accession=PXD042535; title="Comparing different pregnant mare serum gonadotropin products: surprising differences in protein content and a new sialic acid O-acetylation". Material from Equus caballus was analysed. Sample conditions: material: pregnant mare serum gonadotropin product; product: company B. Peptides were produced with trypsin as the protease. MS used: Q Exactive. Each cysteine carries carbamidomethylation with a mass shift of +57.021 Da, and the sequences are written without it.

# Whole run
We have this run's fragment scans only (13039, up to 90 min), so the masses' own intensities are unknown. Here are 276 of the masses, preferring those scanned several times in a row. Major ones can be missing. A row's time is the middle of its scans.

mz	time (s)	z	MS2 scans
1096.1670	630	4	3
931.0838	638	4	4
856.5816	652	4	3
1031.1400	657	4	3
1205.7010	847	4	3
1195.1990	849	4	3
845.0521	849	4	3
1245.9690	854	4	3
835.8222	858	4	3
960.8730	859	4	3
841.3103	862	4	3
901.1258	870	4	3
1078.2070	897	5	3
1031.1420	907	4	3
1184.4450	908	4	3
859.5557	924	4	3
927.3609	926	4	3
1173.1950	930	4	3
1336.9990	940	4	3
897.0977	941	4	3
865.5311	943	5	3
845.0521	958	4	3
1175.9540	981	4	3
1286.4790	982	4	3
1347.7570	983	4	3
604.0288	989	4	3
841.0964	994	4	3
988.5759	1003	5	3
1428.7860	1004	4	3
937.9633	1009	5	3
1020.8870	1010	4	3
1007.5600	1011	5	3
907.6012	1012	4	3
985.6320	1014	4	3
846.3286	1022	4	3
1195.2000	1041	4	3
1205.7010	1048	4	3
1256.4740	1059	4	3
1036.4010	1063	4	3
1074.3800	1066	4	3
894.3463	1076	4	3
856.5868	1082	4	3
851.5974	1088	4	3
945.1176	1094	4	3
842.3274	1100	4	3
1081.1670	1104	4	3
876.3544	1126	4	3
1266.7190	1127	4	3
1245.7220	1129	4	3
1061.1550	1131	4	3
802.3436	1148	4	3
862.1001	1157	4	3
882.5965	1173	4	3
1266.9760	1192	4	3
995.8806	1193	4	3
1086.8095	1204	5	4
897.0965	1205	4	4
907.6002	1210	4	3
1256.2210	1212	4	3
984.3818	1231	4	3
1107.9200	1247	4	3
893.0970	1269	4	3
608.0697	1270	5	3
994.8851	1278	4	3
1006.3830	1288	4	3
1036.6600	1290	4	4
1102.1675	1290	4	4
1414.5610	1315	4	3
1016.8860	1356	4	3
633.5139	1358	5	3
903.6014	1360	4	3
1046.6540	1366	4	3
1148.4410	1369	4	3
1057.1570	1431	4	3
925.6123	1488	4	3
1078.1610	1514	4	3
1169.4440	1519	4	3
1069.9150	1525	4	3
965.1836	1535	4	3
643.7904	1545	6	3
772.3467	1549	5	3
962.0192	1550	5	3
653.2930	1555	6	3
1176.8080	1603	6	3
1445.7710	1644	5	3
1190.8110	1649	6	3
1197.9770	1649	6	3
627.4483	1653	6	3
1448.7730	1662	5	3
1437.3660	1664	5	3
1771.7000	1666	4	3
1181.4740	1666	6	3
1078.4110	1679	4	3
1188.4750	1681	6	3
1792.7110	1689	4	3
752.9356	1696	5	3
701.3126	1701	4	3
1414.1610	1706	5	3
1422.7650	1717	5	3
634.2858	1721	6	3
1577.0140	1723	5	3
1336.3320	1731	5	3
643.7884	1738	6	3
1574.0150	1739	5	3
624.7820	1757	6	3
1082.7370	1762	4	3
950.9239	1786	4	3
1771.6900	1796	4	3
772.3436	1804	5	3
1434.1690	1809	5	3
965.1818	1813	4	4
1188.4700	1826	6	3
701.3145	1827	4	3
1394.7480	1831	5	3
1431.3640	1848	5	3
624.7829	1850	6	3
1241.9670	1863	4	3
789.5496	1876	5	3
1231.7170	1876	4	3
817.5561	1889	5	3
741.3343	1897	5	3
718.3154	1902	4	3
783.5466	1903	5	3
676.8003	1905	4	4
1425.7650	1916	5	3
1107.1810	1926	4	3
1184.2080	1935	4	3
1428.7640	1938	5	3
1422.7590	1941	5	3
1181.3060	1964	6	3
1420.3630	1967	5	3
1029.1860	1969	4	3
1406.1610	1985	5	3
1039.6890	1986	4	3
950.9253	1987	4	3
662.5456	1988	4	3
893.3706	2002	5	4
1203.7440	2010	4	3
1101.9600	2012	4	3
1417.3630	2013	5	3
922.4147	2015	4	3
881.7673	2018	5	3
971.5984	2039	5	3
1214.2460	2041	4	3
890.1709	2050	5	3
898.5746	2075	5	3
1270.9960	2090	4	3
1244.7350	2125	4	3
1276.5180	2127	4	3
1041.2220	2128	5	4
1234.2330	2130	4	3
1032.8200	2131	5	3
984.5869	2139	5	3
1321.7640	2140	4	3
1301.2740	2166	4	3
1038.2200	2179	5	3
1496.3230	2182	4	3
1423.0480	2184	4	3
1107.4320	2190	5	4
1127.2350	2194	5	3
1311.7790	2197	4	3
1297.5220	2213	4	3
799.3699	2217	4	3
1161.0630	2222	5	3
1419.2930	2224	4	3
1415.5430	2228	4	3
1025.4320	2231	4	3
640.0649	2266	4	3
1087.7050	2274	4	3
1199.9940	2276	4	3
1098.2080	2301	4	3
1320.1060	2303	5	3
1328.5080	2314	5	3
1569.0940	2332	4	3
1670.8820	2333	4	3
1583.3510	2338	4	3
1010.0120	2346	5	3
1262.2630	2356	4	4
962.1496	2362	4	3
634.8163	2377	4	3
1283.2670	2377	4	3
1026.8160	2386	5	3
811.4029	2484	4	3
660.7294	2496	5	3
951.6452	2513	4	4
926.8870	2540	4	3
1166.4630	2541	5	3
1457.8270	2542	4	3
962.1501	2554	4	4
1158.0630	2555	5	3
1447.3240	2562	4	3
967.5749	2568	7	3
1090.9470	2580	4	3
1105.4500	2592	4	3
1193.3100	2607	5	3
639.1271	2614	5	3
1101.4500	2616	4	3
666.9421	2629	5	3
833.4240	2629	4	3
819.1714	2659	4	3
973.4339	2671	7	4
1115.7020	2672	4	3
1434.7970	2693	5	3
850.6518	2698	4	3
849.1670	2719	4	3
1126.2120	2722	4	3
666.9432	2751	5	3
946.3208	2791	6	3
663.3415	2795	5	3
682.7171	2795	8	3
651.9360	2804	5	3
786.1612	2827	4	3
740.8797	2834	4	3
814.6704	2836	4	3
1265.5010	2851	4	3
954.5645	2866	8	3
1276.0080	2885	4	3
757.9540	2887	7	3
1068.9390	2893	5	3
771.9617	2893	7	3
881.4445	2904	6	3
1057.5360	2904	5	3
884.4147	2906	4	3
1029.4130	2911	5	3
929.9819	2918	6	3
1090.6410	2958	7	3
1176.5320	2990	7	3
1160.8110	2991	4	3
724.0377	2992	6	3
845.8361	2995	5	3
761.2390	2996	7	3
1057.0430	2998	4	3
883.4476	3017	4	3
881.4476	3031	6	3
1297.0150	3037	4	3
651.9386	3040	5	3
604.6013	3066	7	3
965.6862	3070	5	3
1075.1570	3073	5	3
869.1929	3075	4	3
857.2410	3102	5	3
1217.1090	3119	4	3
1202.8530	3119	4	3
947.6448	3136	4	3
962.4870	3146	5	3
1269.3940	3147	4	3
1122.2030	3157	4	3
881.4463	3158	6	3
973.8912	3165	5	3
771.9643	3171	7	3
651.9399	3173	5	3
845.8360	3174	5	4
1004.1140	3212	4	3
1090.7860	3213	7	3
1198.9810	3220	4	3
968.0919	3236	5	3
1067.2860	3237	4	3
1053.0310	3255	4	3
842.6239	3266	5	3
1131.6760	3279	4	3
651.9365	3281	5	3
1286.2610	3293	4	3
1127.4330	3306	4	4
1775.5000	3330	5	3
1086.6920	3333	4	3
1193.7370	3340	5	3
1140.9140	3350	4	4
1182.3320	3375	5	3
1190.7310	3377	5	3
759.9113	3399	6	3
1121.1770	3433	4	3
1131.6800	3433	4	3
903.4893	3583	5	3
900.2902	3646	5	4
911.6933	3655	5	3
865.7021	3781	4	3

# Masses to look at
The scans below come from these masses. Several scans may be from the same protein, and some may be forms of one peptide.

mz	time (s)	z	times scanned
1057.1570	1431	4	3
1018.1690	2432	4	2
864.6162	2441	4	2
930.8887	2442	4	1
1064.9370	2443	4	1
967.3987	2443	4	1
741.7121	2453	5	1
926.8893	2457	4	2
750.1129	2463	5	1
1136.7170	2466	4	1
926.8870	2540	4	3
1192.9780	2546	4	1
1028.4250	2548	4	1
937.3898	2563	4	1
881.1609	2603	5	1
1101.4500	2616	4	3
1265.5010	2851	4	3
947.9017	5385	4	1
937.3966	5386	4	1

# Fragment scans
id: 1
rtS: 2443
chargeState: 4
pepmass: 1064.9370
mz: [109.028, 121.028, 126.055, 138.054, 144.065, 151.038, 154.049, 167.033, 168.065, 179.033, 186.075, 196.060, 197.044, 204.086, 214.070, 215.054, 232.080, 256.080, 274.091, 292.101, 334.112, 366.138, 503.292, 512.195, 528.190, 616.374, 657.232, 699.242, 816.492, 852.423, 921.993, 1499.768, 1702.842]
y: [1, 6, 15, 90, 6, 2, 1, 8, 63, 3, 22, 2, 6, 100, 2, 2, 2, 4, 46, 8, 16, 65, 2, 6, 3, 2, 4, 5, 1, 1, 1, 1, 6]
Best candidate: CVYNFSILTVQR plus an N-glycan near 2757 Da; its composition is open (prob. 90%)
Protein: Lipocalin/cytosolic fatty-acid binding domain-containing protein (LOC100050100, A0A9L0RPN5)
Marked peaks:
138.054 → ox HexNAc fragment
144.065 → ox HexNAc fragment
168.065 → ox HexNAc-2H2O
186.075 → ox HexNAc-H2O
204.086 → ox HexNAc
274.091 → ox NeuAc-H2O
292.101 → ox NeuAc
366.138 → ox HexHexNAc
503.292 → y4
512.195 → ox HexHexNAcFuc
528.190 → ox Hex2HexNAc
616.374 → y5
657.232 → ox HexHexNAcNeuAc
816.492 → y7
1499.768 → Y0
1702.842 → Y1

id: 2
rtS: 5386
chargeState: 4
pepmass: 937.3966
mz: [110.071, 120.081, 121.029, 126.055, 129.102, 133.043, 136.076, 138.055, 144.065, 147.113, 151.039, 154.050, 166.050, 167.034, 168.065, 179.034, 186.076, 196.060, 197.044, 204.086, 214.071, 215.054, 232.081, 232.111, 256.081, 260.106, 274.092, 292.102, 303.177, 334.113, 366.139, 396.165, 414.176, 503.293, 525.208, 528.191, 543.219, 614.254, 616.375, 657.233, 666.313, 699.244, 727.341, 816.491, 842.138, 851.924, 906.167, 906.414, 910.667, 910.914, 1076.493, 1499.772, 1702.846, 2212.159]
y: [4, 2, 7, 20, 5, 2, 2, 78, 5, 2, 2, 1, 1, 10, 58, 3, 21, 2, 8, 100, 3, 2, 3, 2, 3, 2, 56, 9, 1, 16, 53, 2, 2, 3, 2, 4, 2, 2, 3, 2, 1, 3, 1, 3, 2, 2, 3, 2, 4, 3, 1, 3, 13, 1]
Best candidate: CVYN(HexNAc5Hex4NeuAc2)FSILTVQR at M+1 (prob. 90%)
Protein: Lipocalin/cytosolic fatty-acid binding domain-containing protein (LOC100050100, A0A9L0RPN5)
Marked peaks:
120.081 → immonium F
133.043 → a1
136.076 → immonium Y
138.055 → ox HexNAc fragment
144.065 → ox HexNAc fragment
168.065 → ox HexNAc-2H2O
186.076 → ox HexNAc-H2O
204.086 → ox HexNAc
232.111 → a2
260.106 → b2
274.092 → ox NeuAc-H2O
292.102 → ox NeuAc
303.177 → y2
366.139 → ox HexHexNAc
503.293 → y4
528.191 → ox Hex2HexNAc
616.375 → y5
657.233 → ox HexHexNAcNeuAc
816.491 → y7
851.924 → Y1^2
1499.772 → Y0
1702.846 → Y1

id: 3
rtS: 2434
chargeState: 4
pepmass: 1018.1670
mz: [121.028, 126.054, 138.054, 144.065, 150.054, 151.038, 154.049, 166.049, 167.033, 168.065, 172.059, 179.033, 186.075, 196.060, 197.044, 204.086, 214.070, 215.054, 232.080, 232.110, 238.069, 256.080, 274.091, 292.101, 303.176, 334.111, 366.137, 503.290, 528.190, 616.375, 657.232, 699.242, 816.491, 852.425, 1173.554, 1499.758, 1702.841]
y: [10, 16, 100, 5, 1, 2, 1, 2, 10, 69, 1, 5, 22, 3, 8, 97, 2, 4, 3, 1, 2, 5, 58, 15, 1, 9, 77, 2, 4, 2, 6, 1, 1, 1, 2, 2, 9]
Best candidate: CVYN(HexNAc5Hex6NeuAc2)FSILTVQR (prob. 90%)
Protein: Lipocalin/cytosolic fatty-acid binding domain-containing protein (LOC100050100, A0A9L0RPN5)
Marked peaks:
138.054 → ox HexNAc fragment
144.065 → ox HexNAc fragment
168.065 → ox HexNAc-2H2O
186.075 → ox HexNAc-H2O
204.086 → ox HexNAc
232.110 → a2
274.091 → ox NeuAc-H2O
292.101 → ox NeuAc
303.176 → y2
366.137 → ox HexHexNAc
503.290 → y4
528.190 → ox Hex2HexNAc
616.375 → y5
657.232 → ox HexHexNAcNeuAc
816.491 → y7
1499.758 → Y0
1702.841 → Y1

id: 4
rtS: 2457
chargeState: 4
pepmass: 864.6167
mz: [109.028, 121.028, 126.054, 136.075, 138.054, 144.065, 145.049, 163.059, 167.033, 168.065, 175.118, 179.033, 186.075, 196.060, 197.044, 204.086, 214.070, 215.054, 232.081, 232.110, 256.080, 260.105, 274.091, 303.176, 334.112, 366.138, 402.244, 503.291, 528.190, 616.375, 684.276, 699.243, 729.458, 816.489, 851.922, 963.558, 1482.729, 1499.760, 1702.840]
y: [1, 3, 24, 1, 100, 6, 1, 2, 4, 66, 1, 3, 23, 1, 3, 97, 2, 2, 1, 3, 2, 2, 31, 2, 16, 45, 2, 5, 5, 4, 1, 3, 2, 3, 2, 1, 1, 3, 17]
Best candidate: CVYNFSILTVQR plus an N-glycan near 1955 Da; its composition is open, taking the precursor as the M+1 isotope peak (prob. 90%)
Protein: Lipocalin/cytosolic fatty-acid binding domain-containing protein (LOC100050100, A0A9L0RPN5)
Marked peaks:
136.075 → immonium Y
138.054 → ox HexNAc fragment
144.065 → ox HexNAc fragment
168.065 → ox HexNAc-2H2O
175.118 → y1
186.075 → ox HexNAc-H2O
204.086 → ox HexNAc
232.110 → a2
260.105 → b2
274.091 → ox NeuAc-H2O
303.176 → y2
366.138 → ox HexHexNAc
402.244 → y3
503.291 → y4
528.190 → ox Hex2HexNAc
616.375 → y5
684.276 → b5
729.458 → y6
816.489 → y7
851.922 → Y1^2
963.558 → y8
1499.760 → Y0
1702.840 → Y1

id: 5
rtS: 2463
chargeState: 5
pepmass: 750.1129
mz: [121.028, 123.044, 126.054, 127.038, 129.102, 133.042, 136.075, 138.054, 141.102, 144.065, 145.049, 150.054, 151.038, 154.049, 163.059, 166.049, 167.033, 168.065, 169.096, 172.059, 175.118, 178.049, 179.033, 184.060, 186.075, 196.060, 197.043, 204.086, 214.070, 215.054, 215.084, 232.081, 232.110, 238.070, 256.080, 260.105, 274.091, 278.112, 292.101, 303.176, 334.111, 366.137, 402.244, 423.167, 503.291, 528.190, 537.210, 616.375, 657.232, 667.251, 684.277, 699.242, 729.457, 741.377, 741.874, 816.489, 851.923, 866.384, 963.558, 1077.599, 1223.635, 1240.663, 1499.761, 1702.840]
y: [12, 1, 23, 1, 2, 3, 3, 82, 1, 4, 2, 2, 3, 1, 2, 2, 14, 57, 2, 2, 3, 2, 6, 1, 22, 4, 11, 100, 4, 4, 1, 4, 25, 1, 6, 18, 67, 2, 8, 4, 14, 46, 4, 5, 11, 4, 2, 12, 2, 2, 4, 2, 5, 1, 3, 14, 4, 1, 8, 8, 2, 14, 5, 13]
Best candidate: CVYNFSILTVQR, glycosylated (about 2246 Da of glycan, composition uncertain), taking the precursor as the M+1 isotope peak (prob. 90%)
Protein: Lipocalin/cytosolic fatty-acid binding domain-containing protein (LOC100050100, A0A9L0RPN5)
Marked peaks:
133.042 → a1
136.075 → immonium Y
138.054 → ox HexNAc fragment
144.065 → ox HexNAc fragment
168.065 → ox HexNAc-2H2O
175.118 → y1
186.075 → ox HexNAc-H2O
204.086 → ox HexNAc
232.110 → a2
260.105 → b2
274.091 → ox NeuAc-H2O
278.112 → int(YN)
292.101 → ox NeuAc
303.176 → y2
366.137 → ox HexHexNAc
402.244 → y3
423.167 → b3
503.291 → y4
528.190 → ox Hex2HexNAc
537.210 → b4
616.375 → y5
657.232 → ox HexHexNAcNeuAc
667.251 → b5-NH3
684.277 → b5
729.457 → y6
816.489 → y7
851.923 → Y1^2
866.384 → b7-H2O
963.558 → y8
1077.599 → y9
1223.635 → y10-NH3
1240.663 → y10
1499.761 → Y0
1702.840 → Y1

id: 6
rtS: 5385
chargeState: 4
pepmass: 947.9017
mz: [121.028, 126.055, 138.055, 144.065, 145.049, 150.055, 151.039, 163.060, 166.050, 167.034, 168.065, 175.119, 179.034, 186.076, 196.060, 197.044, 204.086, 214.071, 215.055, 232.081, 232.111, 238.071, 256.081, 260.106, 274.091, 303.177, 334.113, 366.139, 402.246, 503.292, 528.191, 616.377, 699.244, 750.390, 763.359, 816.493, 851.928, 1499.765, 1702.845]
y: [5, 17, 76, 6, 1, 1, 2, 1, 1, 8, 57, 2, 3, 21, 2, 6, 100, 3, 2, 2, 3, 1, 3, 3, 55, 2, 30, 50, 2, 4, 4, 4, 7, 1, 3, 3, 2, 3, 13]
Best candidate: CVYNFSILTVQR plus an N-glycan near 2288 Da; its composition is open, taking the precursor as the M+1 isotope peak (prob. 90%)
Protein: Lipocalin/cytosolic fatty-acid binding domain-containing protein (LOC100050100, A0A9L0RPN5)
Marked peaks:
138.055 → ox HexNAc fragment
144.065 → ox HexNAc fragment
168.065 → ox HexNAc-2H2O
175.119 → y1
186.076 → ox HexNAc-H2O
204.086 → ox HexNAc
232.111 → a2
260.106 → b2
274.091 → ox NeuAc-H2O
303.177 → y2
366.139 → ox HexHexNAc
402.246 → y3
503.292 → y4
528.191 → ox Hex2HexNAc
616.377 → y5
750.390 → Y0^2
816.493 → y7
851.928 → Y1^2
1499.765 → Y0
1702.845 → Y1

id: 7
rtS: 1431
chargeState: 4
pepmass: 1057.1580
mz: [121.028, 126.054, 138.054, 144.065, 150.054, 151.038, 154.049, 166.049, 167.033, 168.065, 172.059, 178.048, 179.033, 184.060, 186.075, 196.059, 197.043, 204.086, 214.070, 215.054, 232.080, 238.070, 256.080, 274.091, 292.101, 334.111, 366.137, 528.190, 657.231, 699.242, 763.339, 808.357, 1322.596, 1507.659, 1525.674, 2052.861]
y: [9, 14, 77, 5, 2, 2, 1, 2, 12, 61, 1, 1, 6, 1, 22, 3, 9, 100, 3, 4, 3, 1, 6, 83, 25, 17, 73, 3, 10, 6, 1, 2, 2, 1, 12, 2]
Best candidate: none found

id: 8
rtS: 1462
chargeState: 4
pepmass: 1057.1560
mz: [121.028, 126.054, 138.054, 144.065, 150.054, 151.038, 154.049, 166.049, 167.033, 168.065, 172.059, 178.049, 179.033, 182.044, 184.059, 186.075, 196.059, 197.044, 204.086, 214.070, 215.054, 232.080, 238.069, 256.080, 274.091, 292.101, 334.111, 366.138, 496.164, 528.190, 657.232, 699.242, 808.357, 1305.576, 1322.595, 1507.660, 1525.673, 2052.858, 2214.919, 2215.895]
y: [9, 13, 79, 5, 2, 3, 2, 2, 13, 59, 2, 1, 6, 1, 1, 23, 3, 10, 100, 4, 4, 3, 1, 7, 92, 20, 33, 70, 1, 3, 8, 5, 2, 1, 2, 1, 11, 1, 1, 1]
Best candidate: unassigned

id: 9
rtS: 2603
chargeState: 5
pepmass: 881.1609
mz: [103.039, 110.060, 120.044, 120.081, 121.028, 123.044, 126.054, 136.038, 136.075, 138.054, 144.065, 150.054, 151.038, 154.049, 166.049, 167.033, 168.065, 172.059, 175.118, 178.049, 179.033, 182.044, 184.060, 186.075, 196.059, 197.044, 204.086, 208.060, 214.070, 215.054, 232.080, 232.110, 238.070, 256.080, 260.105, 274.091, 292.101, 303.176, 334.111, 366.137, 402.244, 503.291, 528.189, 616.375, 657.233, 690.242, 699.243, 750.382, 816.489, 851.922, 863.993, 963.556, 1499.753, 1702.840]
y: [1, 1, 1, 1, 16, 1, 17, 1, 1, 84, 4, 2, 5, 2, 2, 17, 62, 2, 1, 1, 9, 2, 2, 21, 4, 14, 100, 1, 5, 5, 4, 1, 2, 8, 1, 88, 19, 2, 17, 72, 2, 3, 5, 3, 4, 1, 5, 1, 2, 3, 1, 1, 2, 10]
Best candidate: CVYN(HexNAc6Hex5NeuAc3)FSILTVQR (prob. 90%)
Protein: Lipocalin/cytosolic fatty-acid binding domain-containing protein (LOC100050100, A0A9L0RPN5)
Marked peaks:
120.081 → immonium F
136.075 → immonium Y
138.054 → ox HexNAc fragment
144.065 → ox HexNAc fragment
168.065 → ox HexNAc-2H2O
175.118 → y1
186.075 → ox HexNAc-H2O
204.086 → ox HexNAc
232.110 → a2
260.105 → b2
274.091 → ox NeuAc-H2O
292.101 → ox NeuAc
303.176 → y2
366.137 → ox HexHexNAc
402.244 → y3
503.291 → y4
528.189 → ox Hex2HexNAc
616.375 → y5
657.233 → ox HexHexNAcNeuAc
750.382 → Y0^2
816.489 → y7
851.922 → Y1^2
963.556 → y8
1499.753 → Y0
1702.840 → Y1

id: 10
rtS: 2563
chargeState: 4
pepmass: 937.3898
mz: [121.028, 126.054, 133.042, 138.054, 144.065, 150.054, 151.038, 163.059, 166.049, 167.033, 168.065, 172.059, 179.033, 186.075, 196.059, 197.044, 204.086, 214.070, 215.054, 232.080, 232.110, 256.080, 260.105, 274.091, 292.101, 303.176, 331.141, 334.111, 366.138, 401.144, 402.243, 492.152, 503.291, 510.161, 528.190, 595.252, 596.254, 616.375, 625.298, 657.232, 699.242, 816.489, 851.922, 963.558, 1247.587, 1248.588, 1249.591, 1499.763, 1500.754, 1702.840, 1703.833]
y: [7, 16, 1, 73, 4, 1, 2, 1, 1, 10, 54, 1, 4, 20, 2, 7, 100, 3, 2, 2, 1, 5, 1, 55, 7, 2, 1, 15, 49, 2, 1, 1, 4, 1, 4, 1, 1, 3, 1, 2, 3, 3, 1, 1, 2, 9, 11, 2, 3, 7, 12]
Best candidate: CVYNFSILTVQR carrying about 2246 Da of N-glycan of unsettled composition, taking the precursor as the M+1 isotope peak (prob. 90%)
Protein: Lipocalin/cytosolic fatty-acid binding domain-containing protein (LOC100050100, A0A9L0RPN5)
Marked peaks:
133.042 → a1
138.054 → ox HexNAc fragment
144.065 → ox HexNAc fragment
168.065 → ox HexNAc-2H2O
186.075 → ox HexNAc-H2O
204.086 → ox HexNAc
232.110 → a2
260.105 → b2
274.091 → ox NeuAc-H2O
292.101 → ox NeuAc
303.176 → y2
366.138 → ox HexHexNAc
402.243 → y3
503.291 → y4
528.190 → ox Hex2HexNAc
616.375 → y5
657.232 → ox HexHexNAcNeuAc
816.489 → y7
851.922 → Y1^2
963.558 → y8
1499.763 → Y0
1500.754 → Y0 13C
1702.840 → Y1
1703.833 → Y1 13C

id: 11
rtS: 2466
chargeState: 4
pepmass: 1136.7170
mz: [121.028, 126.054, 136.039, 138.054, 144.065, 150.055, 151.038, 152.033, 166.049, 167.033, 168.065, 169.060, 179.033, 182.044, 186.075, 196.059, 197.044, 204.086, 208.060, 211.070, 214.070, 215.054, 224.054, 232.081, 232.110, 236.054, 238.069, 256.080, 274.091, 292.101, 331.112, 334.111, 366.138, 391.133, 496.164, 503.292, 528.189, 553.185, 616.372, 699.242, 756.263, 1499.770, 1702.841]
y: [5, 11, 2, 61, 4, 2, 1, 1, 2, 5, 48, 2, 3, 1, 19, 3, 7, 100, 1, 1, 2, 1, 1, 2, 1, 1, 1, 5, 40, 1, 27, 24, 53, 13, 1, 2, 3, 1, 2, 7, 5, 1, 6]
Best candidate: no reliable match

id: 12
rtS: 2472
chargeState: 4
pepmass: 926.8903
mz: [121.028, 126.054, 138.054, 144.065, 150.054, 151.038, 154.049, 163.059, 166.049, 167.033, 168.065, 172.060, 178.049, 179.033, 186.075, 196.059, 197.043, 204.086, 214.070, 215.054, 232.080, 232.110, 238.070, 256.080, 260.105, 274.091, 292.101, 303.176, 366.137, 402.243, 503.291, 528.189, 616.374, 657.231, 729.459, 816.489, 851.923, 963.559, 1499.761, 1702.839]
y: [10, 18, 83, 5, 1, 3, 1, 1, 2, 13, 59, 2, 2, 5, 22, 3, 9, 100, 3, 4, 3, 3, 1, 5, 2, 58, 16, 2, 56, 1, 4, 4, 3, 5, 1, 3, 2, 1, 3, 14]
Best candidate: CVYN(HexNAc4Hex5NeuAc2)FSILTVQR (prob. 90%)
Protein: Lipocalin/cytosolic fatty-acid binding domain-containing protein (LOC100050100, A0A9L0RPN5)
Marked peaks:
138.054 → ox HexNAc fragment
144.065 → ox HexNAc fragment
168.065 → ox HexNAc-2H2O
186.075 → ox HexNAc-H2O
204.086 → ox HexNAc
232.110 → a2
260.105 → b2
274.091 → ox NeuAc-H2O
292.101 → ox NeuAc
303.176 → y2
366.137 → ox HexHexNAc
402.243 → y3
503.291 → y4
528.189 → ox Hex2HexNAc
616.374 → y5
657.231 → ox HexHexNAcNeuAc
729.459 → y6
816.489 → y7
851.923 → Y1^2
963.559 → y8
1499.761 → Y0
1702.839 → Y1

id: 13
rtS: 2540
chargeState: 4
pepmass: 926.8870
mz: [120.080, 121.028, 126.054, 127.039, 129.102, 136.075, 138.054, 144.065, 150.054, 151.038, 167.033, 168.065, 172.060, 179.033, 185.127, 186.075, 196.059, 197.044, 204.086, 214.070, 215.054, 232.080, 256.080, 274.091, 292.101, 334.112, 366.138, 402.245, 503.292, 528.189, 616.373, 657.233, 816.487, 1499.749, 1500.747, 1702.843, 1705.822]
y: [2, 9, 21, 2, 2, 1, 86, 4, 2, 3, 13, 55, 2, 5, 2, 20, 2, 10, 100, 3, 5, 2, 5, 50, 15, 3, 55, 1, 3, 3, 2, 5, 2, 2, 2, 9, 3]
Best candidate: CVYN(HexNAc4Hex5NeuAc2)FSILTVQR (prob. 90%)
Protein: Lipocalin/cytosolic fatty-acid binding domain-containing protein (LOC100050100, A0A9L0RPN5)
Marked peaks:
120.080 → immonium F
136.075 → immonium Y
138.054 → ox HexNAc fragment
144.065 → ox HexNAc fragment
168.065 → ox HexNAc-2H2O
186.075 → ox HexNAc-H2O
204.086 → ox HexNAc
274.091 → ox NeuAc-H2O
292.101 → ox NeuAc
366.138 → ox HexHexNAc
402.245 → y3
503.292 → y4
528.189 → ox Hex2HexNAc
616.373 → y5
657.233 → ox HexHexNAcNeuAc
816.487 → y7
1499.749 → Y0
1500.747 → Y0 13C
1702.843 → Y1

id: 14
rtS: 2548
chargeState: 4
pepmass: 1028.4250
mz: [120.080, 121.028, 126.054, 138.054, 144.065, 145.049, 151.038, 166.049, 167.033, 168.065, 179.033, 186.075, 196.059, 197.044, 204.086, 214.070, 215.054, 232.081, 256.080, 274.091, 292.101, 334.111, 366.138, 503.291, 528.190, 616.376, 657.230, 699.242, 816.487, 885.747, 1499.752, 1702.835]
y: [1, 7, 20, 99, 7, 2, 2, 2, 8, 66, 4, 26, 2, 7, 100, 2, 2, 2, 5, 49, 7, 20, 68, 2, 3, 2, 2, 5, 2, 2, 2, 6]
Best candidate: CVYN(HexNAc6Hex5NeuAc2)FSILTVQR (prob. 90%)
Protein: Lipocalin/cytosolic fatty-acid binding domain-containing protein (LOC100050100, A0A9L0RPN5)
Marked peaks:
120.080 → immonium F
138.054 → ox HexNAc fragment
144.065 → ox HexNAc fragment
168.065 → ox HexNAc-2H2O
186.075 → ox HexNAc-H2O
204.086 → ox HexNAc
274.091 → ox NeuAc-H2O
292.101 → ox NeuAc
366.138 → ox HexHexNAc
503.291 → y4
528.190 → ox Hex2HexNAc
616.376 → y5
657.230 → ox HexHexNAcNeuAc
816.487 → y7
1499.752 → Y0
1702.835 → Y1

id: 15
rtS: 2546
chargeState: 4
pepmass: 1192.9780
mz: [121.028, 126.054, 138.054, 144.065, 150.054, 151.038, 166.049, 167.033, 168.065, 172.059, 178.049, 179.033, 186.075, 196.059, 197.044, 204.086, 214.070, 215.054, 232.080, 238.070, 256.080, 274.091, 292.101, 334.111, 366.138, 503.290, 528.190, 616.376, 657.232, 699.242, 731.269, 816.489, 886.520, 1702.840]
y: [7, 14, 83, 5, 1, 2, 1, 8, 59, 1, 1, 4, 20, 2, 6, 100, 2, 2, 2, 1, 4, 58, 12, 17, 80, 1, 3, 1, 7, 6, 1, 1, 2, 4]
Best candidate: no confident match

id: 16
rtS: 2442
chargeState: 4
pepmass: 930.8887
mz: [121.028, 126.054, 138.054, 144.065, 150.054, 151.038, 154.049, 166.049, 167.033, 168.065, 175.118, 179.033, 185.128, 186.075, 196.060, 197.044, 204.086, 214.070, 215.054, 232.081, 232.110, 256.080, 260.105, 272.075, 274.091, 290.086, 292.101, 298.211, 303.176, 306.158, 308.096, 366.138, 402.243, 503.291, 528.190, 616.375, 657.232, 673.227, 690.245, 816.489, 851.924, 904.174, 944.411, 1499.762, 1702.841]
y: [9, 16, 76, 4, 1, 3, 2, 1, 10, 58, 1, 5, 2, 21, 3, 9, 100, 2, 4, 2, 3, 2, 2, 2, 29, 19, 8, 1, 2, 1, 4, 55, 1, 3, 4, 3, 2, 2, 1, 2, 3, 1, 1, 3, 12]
Best candidate: CVYN(HexNAc4Hex5NeuAc1NeuGc1)FSILTVQR (prob. 90%)
Protein: Lipocalin/cytosolic fatty-acid binding domain-containing protein (LOC100050100, A0A9L0RPN5)
Marked peaks:
138.054 → ox HexNAc fragment
144.065 → ox HexNAc fragment
168.065 → ox HexNAc-2H2O
175.118 → y1
186.075 → ox HexNAc-H2O
204.086 → ox HexNAc
232.110 → a2
260.105 → b2
274.091 → ox NeuAc-H2O
290.086 → ox NeuGc-H2O
292.101 → ox NeuAc
303.176 → y2
308.096 → ox NeuGc
366.138 → ox HexHexNAc
402.243 → y3
503.291 → y4
528.190 → ox Hex2HexNAc
616.375 → y5
657.232 → ox HexHexNAcNeuAc
816.489 → y7
851.924 → Y1^2
1499.762 → Y0
1702.841 → Y1

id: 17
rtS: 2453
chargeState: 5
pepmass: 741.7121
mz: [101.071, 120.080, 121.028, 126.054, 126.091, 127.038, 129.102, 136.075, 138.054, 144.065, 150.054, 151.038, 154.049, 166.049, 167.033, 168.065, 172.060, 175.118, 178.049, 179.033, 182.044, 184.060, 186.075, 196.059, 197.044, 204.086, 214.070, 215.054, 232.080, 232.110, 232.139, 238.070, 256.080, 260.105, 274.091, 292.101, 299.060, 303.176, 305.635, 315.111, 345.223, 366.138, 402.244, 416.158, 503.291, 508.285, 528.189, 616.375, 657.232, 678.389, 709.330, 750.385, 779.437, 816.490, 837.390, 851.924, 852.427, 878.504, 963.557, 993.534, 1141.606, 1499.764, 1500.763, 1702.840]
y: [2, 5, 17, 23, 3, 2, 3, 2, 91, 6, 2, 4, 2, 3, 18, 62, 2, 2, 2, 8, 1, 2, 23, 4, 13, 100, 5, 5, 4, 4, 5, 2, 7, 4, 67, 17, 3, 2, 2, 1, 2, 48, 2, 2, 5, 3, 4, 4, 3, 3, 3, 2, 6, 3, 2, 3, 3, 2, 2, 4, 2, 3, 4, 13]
Best candidate: CVYN(HexNAc4Hex5NeuAc2)FSILTVQR (prob. 90%)
Protein: Lipocalin/cytosolic fatty-acid binding domain-containing protein (LOC100050100, A0A9L0RPN5)
Marked peaks:
101.071 → immonium Q
120.080 → immonium F
136.075 → immonium Y
138.054 → ox HexNAc fragment
144.065 → ox HexNAc fragment
168.065 → ox HexNAc-2H2O
175.118 → y1
186.075 → ox HexNAc-H2O
204.086 → ox HexNAc
232.110 → a2
260.105 → b2
274.091 → ox NeuAc-H2O
292.101 → ox NeuAc
303.176 → y2
366.138 → ox HexHexNAc
402.244 → y3
503.291 → y4
528.189 → ox Hex2HexNAc
616.375 → y5
657.232 → ox HexHexNAcNeuAc
750.385 → Y0^2
816.490 → y7
851.924 → Y1^2
852.427 → Y1^2 13C
963.557 → y8
1499.764 → Y0
1500.763 → Y0 13C
1702.840 → Y1

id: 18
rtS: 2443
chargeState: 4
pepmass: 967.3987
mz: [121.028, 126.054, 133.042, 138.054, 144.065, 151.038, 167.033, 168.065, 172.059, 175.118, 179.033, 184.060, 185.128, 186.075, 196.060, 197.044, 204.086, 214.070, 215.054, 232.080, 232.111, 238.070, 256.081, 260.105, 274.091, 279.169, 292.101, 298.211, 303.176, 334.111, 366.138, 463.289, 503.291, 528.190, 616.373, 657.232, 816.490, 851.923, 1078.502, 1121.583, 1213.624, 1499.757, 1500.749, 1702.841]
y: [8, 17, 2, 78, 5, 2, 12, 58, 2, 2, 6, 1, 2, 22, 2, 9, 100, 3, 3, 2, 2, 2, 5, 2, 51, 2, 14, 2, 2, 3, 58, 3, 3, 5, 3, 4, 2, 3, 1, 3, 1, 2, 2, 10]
Best candidate: CVYN(HexNAc4Hex6NeuAc2)FSILTVQR (prob. 90%)
Protein: Lipocalin/cytosolic fatty-acid binding domain-containing protein (LOC100050100, A0A9L0RPN5)
Marked peaks:
133.042 → a1
138.054 → ox HexNAc fragment
144.065 → ox HexNAc fragment
168.065 → ox HexNAc-2H2O
175.118 → y1
186.075 → ox HexNAc-H2O
204.086 → ox HexNAc
232.111 → a2
260.105 → b2
274.091 → ox NeuAc-H2O
292.101 → ox NeuAc
303.176 → y2
366.138 → ox HexHexNAc
503.291 → y4
528.190 → ox Hex2HexNAc
616.373 → y5
657.232 → ox HexHexNAcNeuAc
816.490 → y7
851.923 → Y1^2
1499.757 → Y0
1500.749 → Y0 13C
1702.841 → Y1

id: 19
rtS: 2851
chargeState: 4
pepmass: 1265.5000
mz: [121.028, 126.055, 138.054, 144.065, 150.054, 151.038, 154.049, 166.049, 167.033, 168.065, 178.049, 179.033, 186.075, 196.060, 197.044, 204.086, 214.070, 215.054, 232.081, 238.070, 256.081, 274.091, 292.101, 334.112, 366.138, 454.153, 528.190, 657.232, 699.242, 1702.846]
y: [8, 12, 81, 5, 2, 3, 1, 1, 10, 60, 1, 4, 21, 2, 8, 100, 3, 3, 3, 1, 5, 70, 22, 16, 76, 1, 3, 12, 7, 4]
Best candidate: no confident match

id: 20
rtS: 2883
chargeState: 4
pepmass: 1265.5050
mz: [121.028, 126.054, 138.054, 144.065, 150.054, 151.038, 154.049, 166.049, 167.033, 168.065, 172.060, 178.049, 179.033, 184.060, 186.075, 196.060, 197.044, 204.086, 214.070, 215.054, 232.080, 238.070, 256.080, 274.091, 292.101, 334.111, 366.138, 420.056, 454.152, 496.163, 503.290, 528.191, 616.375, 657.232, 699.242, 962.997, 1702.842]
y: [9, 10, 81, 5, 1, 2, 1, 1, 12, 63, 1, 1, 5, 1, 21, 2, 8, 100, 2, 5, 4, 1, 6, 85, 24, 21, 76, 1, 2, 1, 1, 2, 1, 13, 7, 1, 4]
Best candidate: not identified

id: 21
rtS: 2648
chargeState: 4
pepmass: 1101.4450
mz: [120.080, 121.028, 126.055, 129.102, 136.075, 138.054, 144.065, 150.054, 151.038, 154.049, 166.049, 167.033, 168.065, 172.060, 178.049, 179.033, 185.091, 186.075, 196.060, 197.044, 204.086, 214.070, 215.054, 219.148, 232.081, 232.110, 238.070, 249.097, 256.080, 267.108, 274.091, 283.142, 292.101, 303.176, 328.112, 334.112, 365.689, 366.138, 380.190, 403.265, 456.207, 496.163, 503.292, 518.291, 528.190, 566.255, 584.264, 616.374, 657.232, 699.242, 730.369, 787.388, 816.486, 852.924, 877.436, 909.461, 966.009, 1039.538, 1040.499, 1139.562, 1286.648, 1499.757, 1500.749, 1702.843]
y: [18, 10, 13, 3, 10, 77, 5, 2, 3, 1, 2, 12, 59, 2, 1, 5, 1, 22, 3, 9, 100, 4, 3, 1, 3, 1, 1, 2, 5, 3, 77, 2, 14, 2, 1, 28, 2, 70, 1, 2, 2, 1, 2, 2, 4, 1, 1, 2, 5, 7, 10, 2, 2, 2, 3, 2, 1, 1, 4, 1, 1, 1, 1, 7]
Best candidate: CVYNFSILTVQR plus an N-glycan near 2902 Da; its composition is open, taking the precursor as the M+1 isotope peak (prob. 90%)
Protein: Lipocalin/cytosolic fatty-acid binding domain-containing protein (LOC100050100, A0A9L0RPN5)
Marked peaks:
120.080 → immonium F
136.075 → immonium Y
138.054 → ox HexNAc fragment
144.065 → ox HexNAc fragment
168.065 → ox HexNAc-2H2O
186.075 → ox HexNAc-H2O
204.086 → ox HexNAc
232.110 → a2
274.091 → ox NeuAc-H2O
292.101 → ox NeuAc
303.176 → y2
366.138 → ox HexHexNAc
503.292 → y4
528.190 → ox Hex2HexNAc
616.374 → y5
657.232 → ox HexHexNAcNeuAc
816.486 → y7
1499.757 → Y0
1500.749 → Y0 13C
1702.843 → Y1

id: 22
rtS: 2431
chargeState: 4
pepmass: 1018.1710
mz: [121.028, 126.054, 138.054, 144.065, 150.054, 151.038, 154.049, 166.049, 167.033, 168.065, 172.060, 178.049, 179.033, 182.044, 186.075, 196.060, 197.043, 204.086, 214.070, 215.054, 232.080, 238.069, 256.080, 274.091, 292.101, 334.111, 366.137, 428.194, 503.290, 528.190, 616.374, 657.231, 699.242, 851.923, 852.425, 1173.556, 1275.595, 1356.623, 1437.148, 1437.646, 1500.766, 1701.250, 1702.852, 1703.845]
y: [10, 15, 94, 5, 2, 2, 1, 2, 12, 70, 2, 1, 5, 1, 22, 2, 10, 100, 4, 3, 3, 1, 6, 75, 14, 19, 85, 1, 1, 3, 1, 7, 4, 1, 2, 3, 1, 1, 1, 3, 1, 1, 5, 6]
Best candidate: unidentified

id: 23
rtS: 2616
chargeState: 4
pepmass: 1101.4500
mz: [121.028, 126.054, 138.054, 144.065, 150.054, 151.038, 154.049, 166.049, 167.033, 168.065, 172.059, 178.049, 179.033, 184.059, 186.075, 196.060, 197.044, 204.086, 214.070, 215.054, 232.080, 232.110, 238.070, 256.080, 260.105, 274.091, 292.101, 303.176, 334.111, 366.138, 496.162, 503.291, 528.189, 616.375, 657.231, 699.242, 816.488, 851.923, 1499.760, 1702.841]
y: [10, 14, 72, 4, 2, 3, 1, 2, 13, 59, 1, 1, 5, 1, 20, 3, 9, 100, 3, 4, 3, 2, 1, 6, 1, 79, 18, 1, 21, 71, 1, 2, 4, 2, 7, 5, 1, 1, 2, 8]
Best candidate: CVYN(HexNAc6Hex5NeuAc3)FSILTVQR at M+1 (prob. 90%)
Protein: Lipocalin/cytosolic fatty-acid binding domain-containing protein (LOC100050100, A0A9L0RPN5)
Marked peaks:
138.054 → ox HexNAc fragment
144.065 → ox HexNAc fragment
168.065 → ox HexNAc-2H2O
186.075 → ox HexNAc-H2O
204.086 → ox HexNAc
232.110 → a2
260.105 → b2
274.091 → ox NeuAc-H2O
292.101 → ox NeuAc
303.176 → y2
366.138 → ox HexHexNAc
503.291 → y4
528.189 → ox Hex2HexNAc
616.375 → y5
657.231 → ox HexHexNAcNeuAc
816.488 → y7
851.923 → Y1^2
1499.760 → Y0
1702.841 → Y1

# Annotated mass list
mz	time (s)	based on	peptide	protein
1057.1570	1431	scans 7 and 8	unknown	-
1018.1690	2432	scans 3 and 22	CVYN(HexNAc5Hex6NeuAc2)FSILTVQR	Lipocalin/cytosolic fatty-acid binding domain-containing protein (A0A9L0RPN5)
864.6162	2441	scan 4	CVYNFSILTVQR with an N-glycan of about 1955 Da, composition not settled, taking the precursor as the M+1 isotope peak	Lipocalin/cytosolic fatty-acid binding domain-containing protein (A0A9L0RPN5)
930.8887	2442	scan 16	CVYN(HexNAc4Hex5NeuAc1NeuGc1)FSILTVQR	Lipocalin/cytosolic fatty-acid binding domain-containing protein (A0A9L0RPN5)
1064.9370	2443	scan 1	CVYNFSILTVQR carrying about 2757 Da of N-glycan of unsettled composition	Lipocalin/cytosolic fatty-acid binding domain-containing protein (A0A9L0RPN5)
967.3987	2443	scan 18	CVYN(HexNAc4Hex6NeuAc2)FSILTVQR	Lipocalin/cytosolic fatty-acid binding domain-containing protein (A0A9L0RPN5)
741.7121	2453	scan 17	CVYN(HexNAc4Hex5NeuAc2)FSILTVQR	Lipocalin/cytosolic fatty-acid binding domain-containing protein (A0A9L0RPN5)
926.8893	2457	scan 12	CVYN(HexNAc4Hex5NeuAc2)FSILTVQR	Lipocalin/cytosolic fatty-acid binding domain-containing protein (A0A9L0RPN5)
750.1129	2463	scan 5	CVYNFSILTVQR, glycosylated (about 2246 Da of glycan, composition uncertain), taking the precursor as the M+1 isotope peak	Lipocalin/cytosolic fatty-acid binding domain-containing protein (A0A9L0RPN5)
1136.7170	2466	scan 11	unknown	-
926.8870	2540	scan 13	CVYN(HexNAc4Hex5NeuAc2)FSILTVQR	Lipocalin/cytosolic fatty-acid binding domain-containing protein (A0A9L0RPN5)
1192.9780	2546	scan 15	unknown	-
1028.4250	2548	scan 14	CVYN(HexNAc6Hex5NeuAc2)FSILTVQR	Lipocalin/cytosolic fatty-acid binding domain-containing protein (A0A9L0RPN5)
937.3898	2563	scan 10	CVYNFSILTVQR, glycosylated (about 2246 Da of glycan, composition uncertain), taking the precursor as the M+1 isotope peak	Lipocalin/cytosolic fatty-acid binding domain-containing protein (A0A9L0RPN5)
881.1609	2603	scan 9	CVYN(HexNAc6Hex5NeuAc3)FSILTVQR	Lipocalin/cytosolic fatty-acid binding domain-containing protein (A0A9L0RPN5)
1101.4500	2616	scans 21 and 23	CVYNFSILTVQR plus an N-glycan near 2902 Da; its composition is open, taking the precursor as the M+1 isotope peak	Lipocalin/cytosolic fatty-acid binding domain-containing protein (A0A9L0RPN5)
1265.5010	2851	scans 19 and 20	unknown	-
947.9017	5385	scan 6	CVYNFSILTVQR plus an N-glycan near 2288 Da; its composition is open, taking the precursor as the M+1 isotope peak	Lipocalin/cytosolic fatty-acid binding domain-containing protein (A0A9L0RPN5)
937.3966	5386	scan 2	CVYN(HexNAc5Hex4NeuAc2)FSILTVQR at M+1	Lipocalin/cytosolic fatty-acid binding domain-containing protein (A0A9L0RPN5)